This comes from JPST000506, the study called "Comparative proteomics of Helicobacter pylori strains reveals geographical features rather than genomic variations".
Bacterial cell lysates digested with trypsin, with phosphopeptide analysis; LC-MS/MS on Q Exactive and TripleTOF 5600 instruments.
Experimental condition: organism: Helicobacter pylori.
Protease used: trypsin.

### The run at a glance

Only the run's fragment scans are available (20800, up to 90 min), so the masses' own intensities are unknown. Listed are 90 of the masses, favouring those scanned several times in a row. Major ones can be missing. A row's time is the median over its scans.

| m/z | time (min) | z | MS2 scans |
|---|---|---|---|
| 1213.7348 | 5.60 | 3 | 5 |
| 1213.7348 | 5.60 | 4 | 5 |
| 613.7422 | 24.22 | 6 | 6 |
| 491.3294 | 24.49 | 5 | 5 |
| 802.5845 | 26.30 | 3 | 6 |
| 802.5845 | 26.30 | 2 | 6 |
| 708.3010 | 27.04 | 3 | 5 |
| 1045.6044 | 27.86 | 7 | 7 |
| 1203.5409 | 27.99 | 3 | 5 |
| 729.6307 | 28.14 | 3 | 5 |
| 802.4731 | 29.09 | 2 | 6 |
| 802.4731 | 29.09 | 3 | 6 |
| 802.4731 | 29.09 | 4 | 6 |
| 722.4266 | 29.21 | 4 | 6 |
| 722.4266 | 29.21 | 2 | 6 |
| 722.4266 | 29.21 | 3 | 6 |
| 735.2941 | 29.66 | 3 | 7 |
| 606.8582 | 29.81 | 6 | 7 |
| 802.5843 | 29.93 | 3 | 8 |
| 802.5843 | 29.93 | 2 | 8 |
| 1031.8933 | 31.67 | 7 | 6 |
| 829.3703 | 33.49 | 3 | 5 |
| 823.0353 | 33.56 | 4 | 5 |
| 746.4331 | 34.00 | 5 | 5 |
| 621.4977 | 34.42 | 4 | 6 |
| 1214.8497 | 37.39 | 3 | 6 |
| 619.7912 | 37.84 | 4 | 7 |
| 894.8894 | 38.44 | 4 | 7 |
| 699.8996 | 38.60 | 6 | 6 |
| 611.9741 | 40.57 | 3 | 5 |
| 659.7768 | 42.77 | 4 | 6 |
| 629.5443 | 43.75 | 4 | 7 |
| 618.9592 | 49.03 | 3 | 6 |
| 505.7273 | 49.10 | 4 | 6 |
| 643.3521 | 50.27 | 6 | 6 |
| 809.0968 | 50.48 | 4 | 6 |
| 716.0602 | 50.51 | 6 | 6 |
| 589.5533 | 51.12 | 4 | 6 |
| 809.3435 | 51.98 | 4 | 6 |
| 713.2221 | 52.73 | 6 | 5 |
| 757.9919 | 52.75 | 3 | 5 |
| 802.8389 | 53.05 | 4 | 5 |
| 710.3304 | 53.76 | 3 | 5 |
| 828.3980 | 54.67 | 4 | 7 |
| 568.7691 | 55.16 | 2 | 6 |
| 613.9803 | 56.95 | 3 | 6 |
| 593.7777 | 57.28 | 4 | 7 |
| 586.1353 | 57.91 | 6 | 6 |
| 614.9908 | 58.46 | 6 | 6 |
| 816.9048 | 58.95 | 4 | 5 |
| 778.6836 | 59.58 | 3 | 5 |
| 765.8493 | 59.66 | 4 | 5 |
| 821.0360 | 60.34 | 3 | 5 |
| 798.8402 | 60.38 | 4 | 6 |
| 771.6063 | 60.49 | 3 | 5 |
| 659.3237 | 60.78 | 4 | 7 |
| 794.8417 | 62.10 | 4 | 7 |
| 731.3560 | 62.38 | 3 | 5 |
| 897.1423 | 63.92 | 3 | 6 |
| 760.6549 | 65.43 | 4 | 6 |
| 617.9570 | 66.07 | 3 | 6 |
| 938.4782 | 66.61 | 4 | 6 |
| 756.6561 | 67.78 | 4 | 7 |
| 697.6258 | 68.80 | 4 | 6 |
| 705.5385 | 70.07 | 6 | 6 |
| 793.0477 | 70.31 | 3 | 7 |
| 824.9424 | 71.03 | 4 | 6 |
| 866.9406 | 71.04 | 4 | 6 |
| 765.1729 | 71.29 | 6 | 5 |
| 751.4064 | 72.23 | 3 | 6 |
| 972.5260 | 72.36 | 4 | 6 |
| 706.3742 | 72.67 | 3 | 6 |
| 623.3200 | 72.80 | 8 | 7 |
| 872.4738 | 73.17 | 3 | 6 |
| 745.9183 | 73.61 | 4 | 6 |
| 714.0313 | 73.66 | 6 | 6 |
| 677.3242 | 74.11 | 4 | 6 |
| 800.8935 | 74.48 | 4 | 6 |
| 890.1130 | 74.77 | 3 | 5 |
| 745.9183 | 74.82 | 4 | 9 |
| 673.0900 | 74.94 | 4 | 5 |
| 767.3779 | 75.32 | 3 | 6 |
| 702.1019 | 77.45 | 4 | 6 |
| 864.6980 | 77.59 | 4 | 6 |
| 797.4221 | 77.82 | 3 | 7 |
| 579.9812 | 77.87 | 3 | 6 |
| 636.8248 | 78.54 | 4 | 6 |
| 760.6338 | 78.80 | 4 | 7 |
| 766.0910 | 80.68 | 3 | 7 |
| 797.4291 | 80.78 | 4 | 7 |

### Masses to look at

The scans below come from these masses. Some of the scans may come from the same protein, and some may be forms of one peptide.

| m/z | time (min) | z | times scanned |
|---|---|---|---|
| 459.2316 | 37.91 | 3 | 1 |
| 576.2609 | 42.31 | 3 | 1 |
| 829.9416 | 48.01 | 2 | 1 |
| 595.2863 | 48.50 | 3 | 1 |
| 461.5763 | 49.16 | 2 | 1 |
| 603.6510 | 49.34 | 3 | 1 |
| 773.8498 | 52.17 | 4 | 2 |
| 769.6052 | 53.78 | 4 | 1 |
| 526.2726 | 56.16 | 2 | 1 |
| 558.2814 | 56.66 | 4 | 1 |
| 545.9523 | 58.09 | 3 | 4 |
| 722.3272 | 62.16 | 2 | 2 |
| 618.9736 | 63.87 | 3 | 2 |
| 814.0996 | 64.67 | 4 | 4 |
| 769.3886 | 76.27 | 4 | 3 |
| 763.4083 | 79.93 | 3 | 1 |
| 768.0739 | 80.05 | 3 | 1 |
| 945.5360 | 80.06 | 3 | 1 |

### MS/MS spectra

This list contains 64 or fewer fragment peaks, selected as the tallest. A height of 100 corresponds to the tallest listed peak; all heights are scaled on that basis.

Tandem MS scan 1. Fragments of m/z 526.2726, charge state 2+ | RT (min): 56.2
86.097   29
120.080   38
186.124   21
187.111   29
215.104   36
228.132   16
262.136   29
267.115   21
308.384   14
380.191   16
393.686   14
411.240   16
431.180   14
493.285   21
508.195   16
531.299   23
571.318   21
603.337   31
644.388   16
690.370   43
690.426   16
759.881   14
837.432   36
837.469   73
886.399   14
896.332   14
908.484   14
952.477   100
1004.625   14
Identified fragments: y2 at 262.136, y5 at 603.337, y6 at 690.370, y7 at 837.432, y8 at 952.477, b2 at 215.104, a2 at 187.111, immonium L/I at 86.097, immonium F at 120.080
Interpretation: VDFSDLLDK
Probability correct: 0.99
Source protein: tRNA-2-methylthio-N(6)-dimethylallyladenosine synthase (miaB, P56131)

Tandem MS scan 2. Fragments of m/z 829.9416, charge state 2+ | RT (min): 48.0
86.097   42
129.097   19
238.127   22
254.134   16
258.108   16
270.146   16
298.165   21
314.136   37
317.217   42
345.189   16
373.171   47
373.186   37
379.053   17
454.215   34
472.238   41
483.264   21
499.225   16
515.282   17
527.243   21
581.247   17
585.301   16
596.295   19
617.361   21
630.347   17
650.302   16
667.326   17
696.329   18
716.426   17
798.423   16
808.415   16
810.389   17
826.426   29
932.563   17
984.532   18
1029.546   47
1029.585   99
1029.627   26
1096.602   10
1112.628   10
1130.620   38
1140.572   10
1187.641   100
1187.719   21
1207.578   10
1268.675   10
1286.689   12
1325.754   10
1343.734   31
Identified fragments: y11 at 1130.620, y12 at 1187.641, y13 at 1286.689, b4 at 373.171, b5 at 472.238, y8-H2O at 826.426, y11-H2O at 1112.628, y13-H2O at 1268.675, immonium L/I at 86.097
Interpretation: VGESVGSAKGIDDVIGR
Probability correct: 0.60
Source protein: UreC (ureC, Q0H4H0), if the peptide is right

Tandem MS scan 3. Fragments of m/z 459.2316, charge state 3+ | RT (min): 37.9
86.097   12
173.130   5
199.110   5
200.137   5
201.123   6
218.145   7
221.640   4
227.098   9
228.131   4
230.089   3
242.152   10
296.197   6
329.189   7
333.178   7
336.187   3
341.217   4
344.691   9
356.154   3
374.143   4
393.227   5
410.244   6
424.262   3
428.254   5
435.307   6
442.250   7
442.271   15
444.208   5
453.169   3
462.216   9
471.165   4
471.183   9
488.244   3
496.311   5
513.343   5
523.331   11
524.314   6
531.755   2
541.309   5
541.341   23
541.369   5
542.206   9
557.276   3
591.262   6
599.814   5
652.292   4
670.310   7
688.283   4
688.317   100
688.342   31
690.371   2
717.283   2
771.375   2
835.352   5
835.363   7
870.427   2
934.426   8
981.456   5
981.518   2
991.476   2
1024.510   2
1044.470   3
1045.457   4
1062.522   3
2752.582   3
Identified fragments: y3 at 333.178, y4 at 462.216, y5 at 591.262, y6 at 688.317, y7 at 835.352, y8 at 934.426, b2 at 201.123, b4 at 442.271, b5 at 541.341, y4-H2O at 444.208, y6-H2O at 670.310, y8-CH4SO at 870.427, y9-H2O at 1044.470, y9-NH3 at 1045.457, b3-H2O at 296.197, b4-H2O at 424.262, b5-H2O at 523.331, b5-NH3 at 524.314, a2 at 173.130, a5 at 513.343, parent²⁺ at 688.342, int. IQ at 242.152, int. IQV at 341.217, int. SIQV at 428.254, immonium L/I at 86.097
Interpretation: LSIQVM(+15.99)PEEDAK
Probability correct: 0.99
Source protein: Catalase (katA, P77872)

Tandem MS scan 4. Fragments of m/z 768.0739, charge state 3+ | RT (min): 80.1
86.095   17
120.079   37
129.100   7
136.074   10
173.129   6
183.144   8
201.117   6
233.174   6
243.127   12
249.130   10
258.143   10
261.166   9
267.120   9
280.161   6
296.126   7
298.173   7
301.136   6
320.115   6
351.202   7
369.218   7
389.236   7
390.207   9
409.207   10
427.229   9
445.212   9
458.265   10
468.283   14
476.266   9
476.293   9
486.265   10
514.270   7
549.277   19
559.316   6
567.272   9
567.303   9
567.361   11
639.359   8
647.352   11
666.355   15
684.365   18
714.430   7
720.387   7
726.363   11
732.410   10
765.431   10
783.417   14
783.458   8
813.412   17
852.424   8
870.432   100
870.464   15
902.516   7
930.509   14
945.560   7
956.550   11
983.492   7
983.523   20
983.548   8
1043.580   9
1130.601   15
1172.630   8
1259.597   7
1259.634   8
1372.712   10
Identified fragments: y3 at 389.236, y4 at 476.266, y6 at 726.363, y7 at 813.412, y8 at 870.432, y9 at 983.492, y11 at 1259.597, y12 at 1372.712, b7 at 684.365, b8 at 783.417, b9 at 930.509, b10 at 1043.580, b11 at 1172.630, y2-H2O at 258.143, y4-H2O at 458.265, y8-H2O at 852.424, b3-H2O at 296.126, b4-H2O at 409.207, b6-H2O at 567.272, b7-H2O at 666.355, int. PLSAV at 468.283, immonium L/I at 86.095, immonium F at 120.079, immonium Y at 136.074
Interpretation: ESPLSAVVFLEFLGSSYSLEK
Probability correct: 0.99
Source protein: Metal-dependent hydrolase (F7218_00820, A0A7K1NYB4)

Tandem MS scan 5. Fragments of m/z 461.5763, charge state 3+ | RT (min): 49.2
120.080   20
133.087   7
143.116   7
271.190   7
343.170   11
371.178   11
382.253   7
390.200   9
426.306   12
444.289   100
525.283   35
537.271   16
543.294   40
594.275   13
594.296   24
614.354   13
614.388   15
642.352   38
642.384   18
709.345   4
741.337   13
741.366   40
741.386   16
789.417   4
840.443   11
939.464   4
Identified fragments: y3 at 390.200, y4 at 537.271, y5 at 594.296, y6 at 741.366, y6²⁺ at 371.178, b3 at 343.170, b5 at 543.294, b6 at 642.352, b7 at 789.417, b5-H2O at 525.283, immonium F at 120.080
Interpretation: RADLSVFGFNEK
Probability correct: 0.98
Source protein: a variant or close relative of Metal-dependent hydrolase (F7218_00820, A0A7K1NYB4)

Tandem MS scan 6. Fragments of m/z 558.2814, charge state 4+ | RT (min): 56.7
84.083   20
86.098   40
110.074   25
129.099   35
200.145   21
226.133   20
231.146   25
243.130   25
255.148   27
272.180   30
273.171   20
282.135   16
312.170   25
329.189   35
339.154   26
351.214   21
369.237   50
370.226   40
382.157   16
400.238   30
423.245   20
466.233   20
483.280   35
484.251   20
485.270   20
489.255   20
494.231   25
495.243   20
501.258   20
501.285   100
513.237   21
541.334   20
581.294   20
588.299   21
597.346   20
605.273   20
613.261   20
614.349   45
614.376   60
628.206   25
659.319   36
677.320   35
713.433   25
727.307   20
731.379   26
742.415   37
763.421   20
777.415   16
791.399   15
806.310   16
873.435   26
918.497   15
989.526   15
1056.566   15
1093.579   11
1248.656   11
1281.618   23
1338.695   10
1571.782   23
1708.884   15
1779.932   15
Identified fragments: y3 at 329.189, y4 at 400.238, y5 at 501.285, y7 at 713.433, b7 at 677.320, b9 at 873.435, y2-NH3 at 255.148, y3-NH3 at 312.170, y5-NH3 at 484.251, y6-NH3 at 597.346, b7-H2O at 659.319, int. PVWDD at 613.261, int. PVWDDN at 727.307, immonium L/I at 86.098
Interpretation: QTTAFGAPVWDDNNVITAGPR
Probability correct: 0.90
Source protein: Catalase (katA, P77872)

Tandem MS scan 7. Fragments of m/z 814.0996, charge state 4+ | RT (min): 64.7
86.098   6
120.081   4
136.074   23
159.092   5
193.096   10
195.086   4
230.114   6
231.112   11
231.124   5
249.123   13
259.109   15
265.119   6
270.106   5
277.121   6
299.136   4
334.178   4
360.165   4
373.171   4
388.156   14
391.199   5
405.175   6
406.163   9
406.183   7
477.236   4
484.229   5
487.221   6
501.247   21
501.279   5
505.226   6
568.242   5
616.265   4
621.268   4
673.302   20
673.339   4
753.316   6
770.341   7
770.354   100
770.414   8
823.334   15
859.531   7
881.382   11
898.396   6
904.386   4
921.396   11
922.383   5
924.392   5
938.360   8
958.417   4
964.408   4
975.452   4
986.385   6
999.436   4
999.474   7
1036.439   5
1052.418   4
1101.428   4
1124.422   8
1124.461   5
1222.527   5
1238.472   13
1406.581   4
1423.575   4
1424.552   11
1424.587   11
Identified fragments: y3 at 501.247, y4 at 616.265, y5 at 673.302, y6 at 770.341, y7 at 898.396, y8 at 999.436, y22²⁺ at 1424.587, b2 at 277.121, b3 at 406.163, b4 at 505.226, y6-NH3 at 753.316, y7-NH3 at 881.382, y11-NH3 at 1423.575, b2-H2O at 259.109, b3-H2O at 388.156, b4-H2O at 487.221, a2 at 249.123, int. PGD at 270.106, immonium F at 120.081, immonium Y at 136.074, immonium W at 159.092
Interpretation: EFEVWNWDYRADDSDYYTQPGDYYR
Probability correct: 0.90
Source protein: Catalase (katA, P77872)

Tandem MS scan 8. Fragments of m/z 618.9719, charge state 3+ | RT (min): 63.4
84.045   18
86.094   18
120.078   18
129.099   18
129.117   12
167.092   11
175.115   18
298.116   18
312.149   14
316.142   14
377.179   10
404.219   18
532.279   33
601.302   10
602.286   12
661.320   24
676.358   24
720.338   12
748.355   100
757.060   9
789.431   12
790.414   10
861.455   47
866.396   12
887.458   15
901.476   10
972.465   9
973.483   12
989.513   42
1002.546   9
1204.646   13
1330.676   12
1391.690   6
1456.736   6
Identified fragments: y4 at 532.279, y5 at 661.320, y6 at 748.355, b8 at 866.396, y8-NH3 at 972.465, int. FTQ at 377.179, immonium E-H2O at 84.045, immonium L/I at 86.094, immonium F at 120.078
Interpretation: GVNEAFFTQLSEEVER
Probability correct: 0.90
Source protein: Uncharacterized protein HP_1531 (HP_1531, P64665)

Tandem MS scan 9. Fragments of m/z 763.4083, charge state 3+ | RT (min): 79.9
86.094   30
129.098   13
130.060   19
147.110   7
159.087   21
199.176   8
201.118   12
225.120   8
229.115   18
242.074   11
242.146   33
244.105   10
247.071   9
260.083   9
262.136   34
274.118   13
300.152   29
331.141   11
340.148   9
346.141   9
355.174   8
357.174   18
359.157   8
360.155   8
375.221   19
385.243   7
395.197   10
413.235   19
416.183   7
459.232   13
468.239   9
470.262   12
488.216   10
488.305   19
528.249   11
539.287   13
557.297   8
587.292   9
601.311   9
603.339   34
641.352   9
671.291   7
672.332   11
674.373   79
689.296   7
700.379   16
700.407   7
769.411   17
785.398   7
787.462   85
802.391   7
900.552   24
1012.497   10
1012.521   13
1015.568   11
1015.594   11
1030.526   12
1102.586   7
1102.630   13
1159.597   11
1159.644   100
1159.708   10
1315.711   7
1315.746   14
Identified fragments: y2 at 262.136, y3 at 375.221, y4 at 488.305, y5 at 603.339, y6 at 674.373, y7 at 787.462, y8 at 900.552, y9 at 1015.568, y10 at 1102.586, y13 at 1315.711, b2 at 242.146, b4 at 470.262, b5 at 601.311, b6 at 700.379, b2-NH3 at 225.120, b9-H2O at 1012.497, int. SW at 274.118, int. SWG at 331.141, int. DMV at 346.141, int. QLD at 357.174, int. VGSD at 359.157, int. QLDM at 488.216, immonium L/I at 86.094
Interpretation: IQLDMVSWGVGSDLLADIIDK
Probability correct: 0.98
Source protein: Hop family outer membrane protein HopE (hopE, A0A0L6D671)

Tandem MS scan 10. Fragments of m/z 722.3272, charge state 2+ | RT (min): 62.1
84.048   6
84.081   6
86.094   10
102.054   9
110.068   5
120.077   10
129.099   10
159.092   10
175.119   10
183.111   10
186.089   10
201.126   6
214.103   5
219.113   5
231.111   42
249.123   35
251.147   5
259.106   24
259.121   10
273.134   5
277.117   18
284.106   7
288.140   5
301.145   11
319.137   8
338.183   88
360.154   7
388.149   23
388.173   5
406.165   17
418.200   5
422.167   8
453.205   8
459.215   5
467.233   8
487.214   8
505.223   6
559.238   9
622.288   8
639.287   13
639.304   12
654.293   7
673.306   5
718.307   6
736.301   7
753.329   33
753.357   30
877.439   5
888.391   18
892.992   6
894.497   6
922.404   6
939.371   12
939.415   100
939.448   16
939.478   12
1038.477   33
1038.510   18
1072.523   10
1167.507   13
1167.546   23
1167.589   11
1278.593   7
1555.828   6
Compared with scan 7, this peptide measures about 1809.73 Da lighter. Shared peaks include that scan's b2, b3 and b4.
Identified fragments: y1 at 175.119, y2 at 338.183, y3 at 453.205, y4 at 639.287, y5 at 753.329, y6 at 939.415, y7 at 1038.477, y8 at 1167.507, b2 at 277.117, b3 at 406.165, b4 at 505.223, y5-NH3 at 736.301, b2-H2O at 259.106, b3-H2O at 388.149, b4-H2O at 487.214, b5-H2O at 673.306, a1 at 102.054, a2 at 249.123, immonium W at 159.092
Interpretation: EFEVWNWDYR
Probability correct: 0.99
Source protein: Catalase (katA, P77872)

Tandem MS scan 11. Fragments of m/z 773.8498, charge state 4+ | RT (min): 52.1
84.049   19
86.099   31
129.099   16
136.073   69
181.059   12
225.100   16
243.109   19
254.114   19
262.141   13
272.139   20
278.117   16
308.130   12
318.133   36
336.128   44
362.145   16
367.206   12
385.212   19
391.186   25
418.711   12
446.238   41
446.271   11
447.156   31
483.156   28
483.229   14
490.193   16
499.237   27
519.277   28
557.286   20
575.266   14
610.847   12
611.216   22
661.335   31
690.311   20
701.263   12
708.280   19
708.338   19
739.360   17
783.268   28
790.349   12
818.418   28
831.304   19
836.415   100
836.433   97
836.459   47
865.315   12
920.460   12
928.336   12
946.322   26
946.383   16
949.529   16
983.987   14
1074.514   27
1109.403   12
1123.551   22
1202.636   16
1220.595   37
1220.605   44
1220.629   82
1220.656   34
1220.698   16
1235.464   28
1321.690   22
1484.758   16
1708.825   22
Identified fragments: y2 at 262.141, y3 at 391.186, y4 at 519.277, y6 at 739.360, y7 at 836.415, y7²⁺ at 418.711, y10 at 1123.551, y11 at 1220.605, y12²⁺ at 661.335, y16²⁺ at 920.460, b4 at 483.156, b5 at 611.216, b7 at 783.268, b8 at 946.322, b9 at 1109.403, y7-H2O at 818.418, y15-H2O at 1708.825, y18-NH3²⁺ at 983.987, a3 at 308.130, int. PGYK at 446.238, int. PGYKED at 690.311, immonium L/I at 86.099
Interpretation: DGYM(+15.99)QN(+0.98)GYYGSLQNYTPSSLPGYKEDK
Probability correct: 0.90
Source protein: Catalase (katA, P77872)

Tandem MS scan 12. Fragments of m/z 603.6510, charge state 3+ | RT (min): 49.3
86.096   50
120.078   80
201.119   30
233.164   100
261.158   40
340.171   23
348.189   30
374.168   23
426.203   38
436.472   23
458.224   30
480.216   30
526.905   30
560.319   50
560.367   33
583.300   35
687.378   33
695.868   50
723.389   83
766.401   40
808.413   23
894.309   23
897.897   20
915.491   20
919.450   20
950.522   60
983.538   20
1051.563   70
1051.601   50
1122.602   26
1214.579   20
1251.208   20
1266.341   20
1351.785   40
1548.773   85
Identified fragments: y4 at 560.319, y5 at 723.389, y7 at 950.522, y8 at 1051.563, y9 at 1122.602, y12²⁺ at 695.868, y14 at 1548.773, b2 at 261.158, b3 at 348.189, a2 at 233.164, immonium L/I at 86.096, immonium F at 120.078
Interpretation: FLSAGPNATNLYYHLK
Probability correct: 0.99
Source protein: Hop family outer membrane protein HopE (hopE, A0A0L6D671)

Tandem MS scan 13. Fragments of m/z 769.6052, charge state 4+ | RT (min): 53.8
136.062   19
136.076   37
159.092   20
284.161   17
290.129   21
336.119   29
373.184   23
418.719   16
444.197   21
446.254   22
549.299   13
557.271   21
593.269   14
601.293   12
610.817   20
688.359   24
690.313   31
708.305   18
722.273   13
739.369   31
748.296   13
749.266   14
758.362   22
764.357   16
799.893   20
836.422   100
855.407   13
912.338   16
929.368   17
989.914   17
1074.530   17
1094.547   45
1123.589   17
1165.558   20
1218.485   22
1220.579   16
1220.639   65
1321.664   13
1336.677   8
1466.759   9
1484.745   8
Compared with scan 11, the neutral mass is about 16.98 Da lighter. Recurring here: scan 11's y6, y7 and y7²⁺.
Identified fragments: y6 at 739.369, y7 at 836.422, y7²⁺ at 418.719, y10 at 1123.589, y11 at 1220.639, y11²⁺ at 610.817, y12 at 1321.664, y13 at 1484.745, y14²⁺ at 799.893, b3 at 336.119, b8 at 929.368, y15-NH3²⁺ at 855.407, b7-NH3 at 749.266, b8-NH3 at 912.338, b11-H2O at 1218.485, int. PGYKED at 690.313, immonium Y at 136.076
Interpretation: DGYMQNGYYGSLQNYTPSSLPGYKEDK
Probability correct: 0.90
Source protein: Catalase (katA, P77872)

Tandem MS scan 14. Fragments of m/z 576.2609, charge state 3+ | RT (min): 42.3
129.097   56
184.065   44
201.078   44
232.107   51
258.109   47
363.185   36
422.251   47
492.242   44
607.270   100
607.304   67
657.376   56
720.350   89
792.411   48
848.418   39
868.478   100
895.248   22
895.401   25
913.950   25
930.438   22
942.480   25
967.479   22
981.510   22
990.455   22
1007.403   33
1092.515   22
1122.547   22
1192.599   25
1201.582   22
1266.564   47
Identified fragments: y4 at 492.242, y5 at 607.270, y6 at 720.350, y7 at 848.418, b8 at 1007.403
Interpretation: AEFIEC(+57.02)EQLDETSR
Probability correct: 0.90
Source protein: Deoxyuridine 5'-triphosphate nucleotidohydrolase (dut, O25536)

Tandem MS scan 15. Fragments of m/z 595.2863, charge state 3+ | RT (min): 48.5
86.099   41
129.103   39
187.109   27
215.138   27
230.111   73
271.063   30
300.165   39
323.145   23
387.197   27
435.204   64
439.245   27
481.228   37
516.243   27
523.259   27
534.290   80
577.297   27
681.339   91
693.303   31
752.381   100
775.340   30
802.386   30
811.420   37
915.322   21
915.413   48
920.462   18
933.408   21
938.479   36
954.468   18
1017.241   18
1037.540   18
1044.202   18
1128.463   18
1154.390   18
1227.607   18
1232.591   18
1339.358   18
Identified fragments: y3 at 435.204, y5 at 681.339, y6 at 752.381, y8 at 938.479, b3 at 230.111, b8 at 775.340, b10 at 933.408, y1-H2O at 129.103, y8-H2O at 920.462
Interpretation: ASAVEMEGASVAFVC(+57.02)QK
Probability correct: 0.90
Source protein: Aminodeoxyfutalosine nucleosidase (BB432_01310, A0AAX0RL35)

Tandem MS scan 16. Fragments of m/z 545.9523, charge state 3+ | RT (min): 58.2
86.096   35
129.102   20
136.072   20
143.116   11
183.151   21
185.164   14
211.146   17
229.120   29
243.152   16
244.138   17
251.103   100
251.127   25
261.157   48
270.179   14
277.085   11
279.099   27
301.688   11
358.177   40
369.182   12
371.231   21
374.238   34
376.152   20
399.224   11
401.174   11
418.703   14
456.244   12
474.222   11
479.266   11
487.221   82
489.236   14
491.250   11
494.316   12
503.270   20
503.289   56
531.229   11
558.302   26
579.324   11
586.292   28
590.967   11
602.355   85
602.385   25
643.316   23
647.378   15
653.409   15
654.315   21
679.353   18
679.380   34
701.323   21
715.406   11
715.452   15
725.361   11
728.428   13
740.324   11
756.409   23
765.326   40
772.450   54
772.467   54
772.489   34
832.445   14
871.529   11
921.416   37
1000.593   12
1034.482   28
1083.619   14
Identified fragments: y2 at 261.157, y3 at 374.238, y4 at 503.289, y5 at 602.355, y7 at 772.450, y8 at 871.529, y12²⁺ at 679.380, b2 at 279.099, b3 at 376.152, b4 at 489.236, b6 at 765.326, b8 at 921.416, b9 at 1034.482, y1-H2O at 129.102, y12-CH4SO²⁺ at 647.378, a2 at 251.103, int. EVGI at 399.224, int. VELN at 456.244, int. PLM(+15.99)E at 487.221, int. PLM(+15.99)EV at 586.292, int. PLM(+15.99)EVG at 643.316, immonium L/I at 86.096
Interpretation: DYPLM(+15.99)EVGIVELNK
Probability correct: 0.99
Source protein: Catalase (katA, P77872)

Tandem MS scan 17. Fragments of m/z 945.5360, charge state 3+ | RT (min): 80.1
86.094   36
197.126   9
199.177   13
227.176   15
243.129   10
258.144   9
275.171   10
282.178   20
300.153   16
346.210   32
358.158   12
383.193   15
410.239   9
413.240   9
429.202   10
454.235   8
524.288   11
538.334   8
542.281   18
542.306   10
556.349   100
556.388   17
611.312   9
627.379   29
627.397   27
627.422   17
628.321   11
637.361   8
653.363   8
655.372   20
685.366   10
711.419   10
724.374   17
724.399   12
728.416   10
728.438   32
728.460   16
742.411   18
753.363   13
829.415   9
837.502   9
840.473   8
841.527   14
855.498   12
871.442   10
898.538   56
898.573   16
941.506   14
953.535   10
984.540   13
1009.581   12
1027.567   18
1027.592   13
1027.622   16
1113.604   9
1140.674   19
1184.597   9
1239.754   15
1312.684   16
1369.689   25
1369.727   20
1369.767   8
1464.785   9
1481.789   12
Identified fragments: y2 at 275.171, y3 at 346.210, y5 at 556.349, y6 at 627.379, y7 at 728.438, y8 at 841.527, y9 at 898.538, y10 at 1027.567, y11 at 1140.674, y12 at 1239.754, b2 at 227.176, b5 at 542.281, b6 at 655.372, b7 at 742.411, b8 at 855.498, b9 at 984.540, b11 at 1184.597, b13 at 1312.684, b14 at 1369.689, y2-NH3 at 258.144, y7-NH3 at 711.419, y10-H2O at 1009.581, b6-H2O at 637.361, b7-H2O at 724.399, b15-H2O at 1464.785, a2 at 199.177, int. LEGI at 413.240, int. LEDA at 429.202, immonium L/I at 86.094
Interpretation: LLEDALSLEEAGAGLLVLEGITAPIAQK
Probability correct: 0.99
Source protein: 3-methyl-2-oxobutanoate hydroxymethyltransferase (panB, A0ABD7CBD5)

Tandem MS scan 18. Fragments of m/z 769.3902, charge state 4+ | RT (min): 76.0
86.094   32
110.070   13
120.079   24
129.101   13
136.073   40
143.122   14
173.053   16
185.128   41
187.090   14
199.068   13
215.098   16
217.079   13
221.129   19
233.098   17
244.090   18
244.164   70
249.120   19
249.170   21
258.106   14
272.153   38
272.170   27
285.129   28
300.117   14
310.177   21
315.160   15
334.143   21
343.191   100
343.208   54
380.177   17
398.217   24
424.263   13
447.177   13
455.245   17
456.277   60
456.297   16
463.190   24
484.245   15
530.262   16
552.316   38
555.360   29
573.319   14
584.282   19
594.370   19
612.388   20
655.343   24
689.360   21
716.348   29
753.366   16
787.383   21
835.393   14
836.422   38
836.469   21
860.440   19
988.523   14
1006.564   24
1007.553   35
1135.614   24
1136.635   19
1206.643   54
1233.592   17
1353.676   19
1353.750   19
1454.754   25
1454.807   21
Identified fragments: no ion series assigned
Interpretation: unknown

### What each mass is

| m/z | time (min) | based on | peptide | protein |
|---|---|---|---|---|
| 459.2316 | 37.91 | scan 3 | LSIQVM(+15.99)PEEDAK | katA |
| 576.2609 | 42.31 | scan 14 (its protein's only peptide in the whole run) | AEFIEC(+57.02)EQLDETSR | dut (rests on one peptide) |
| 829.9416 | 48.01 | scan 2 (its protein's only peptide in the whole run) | VGESVGSAKGIDDVIGR (uncertain) | ureC, if the peptide is right (rests on one peptide) |
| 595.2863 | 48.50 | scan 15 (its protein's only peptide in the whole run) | ASAVEMEGASVAFVC(+57.02)QK | Aminodeoxyfutalosine nucleosidase (A0AAX0RL35) (rests on one peptide) |
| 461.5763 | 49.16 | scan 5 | RADLSVFGFNEK | a variant or close relative of Metal-dependent hydrolase (A0A7K1NYB4) |
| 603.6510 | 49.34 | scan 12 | FLSAGPNATNLYYHLK | hopE |
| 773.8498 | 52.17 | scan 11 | DGYM(+15.99)QN(+0.98)GYYGSLQNYTPSSLPGYKEDK | katA |
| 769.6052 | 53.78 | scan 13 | DGYMQNGYYGSLQNYTPSSLPGYKEDK | katA |
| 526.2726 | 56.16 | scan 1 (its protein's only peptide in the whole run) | VDFSDLLDK | miaB (rests on one peptide) |
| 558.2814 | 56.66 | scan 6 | QTTAFGAPVWDDNNVITAGPR | katA |
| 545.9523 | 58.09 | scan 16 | DYPLM(+15.99)EVGIVELNK | katA |
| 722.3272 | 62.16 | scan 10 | EFEVWNWDYR | katA |
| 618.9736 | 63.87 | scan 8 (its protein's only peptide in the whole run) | GVNEAFFTQLSEEVER | HP_1531 (rests on one peptide) |
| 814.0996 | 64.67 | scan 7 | EFEVWNWDYRADDSDYYTQPGDYYR | katA |
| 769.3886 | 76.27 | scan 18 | unknown | - |
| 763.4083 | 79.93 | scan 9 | IQLDMVSWGVGSDLLADIIDK | hopE |
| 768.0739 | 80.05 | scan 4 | ESPLSAVVFLEFLGSSYSLEK | Metal-dependent hydrolase (A0A7K1NYB4) |
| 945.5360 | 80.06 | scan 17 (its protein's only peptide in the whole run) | LLEDALSLEEAGAGLLVLEGITAPIAQK | panB (rests on one peptide) |

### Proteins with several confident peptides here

- Scans 3, 6, 7, 10, 11, 13 and 16: 6 peptides of Catalase (katA, P77872). These scans cover residues 8-28, 260-271, 288-301, 369-395 and 410-434 of its 505 residues.
- Scans 4 and 5: 2 peptides of Metal-dependent hydrolase (F7218_00820, A0A7K1NYB4) or of its close relatives.
- Scans 9 and 12: 2 peptides of Hop family outer membrane protein HopE (hopE, A0A0L6D671). These scans cover residues 135-155 and 245-260 of its 273 residues.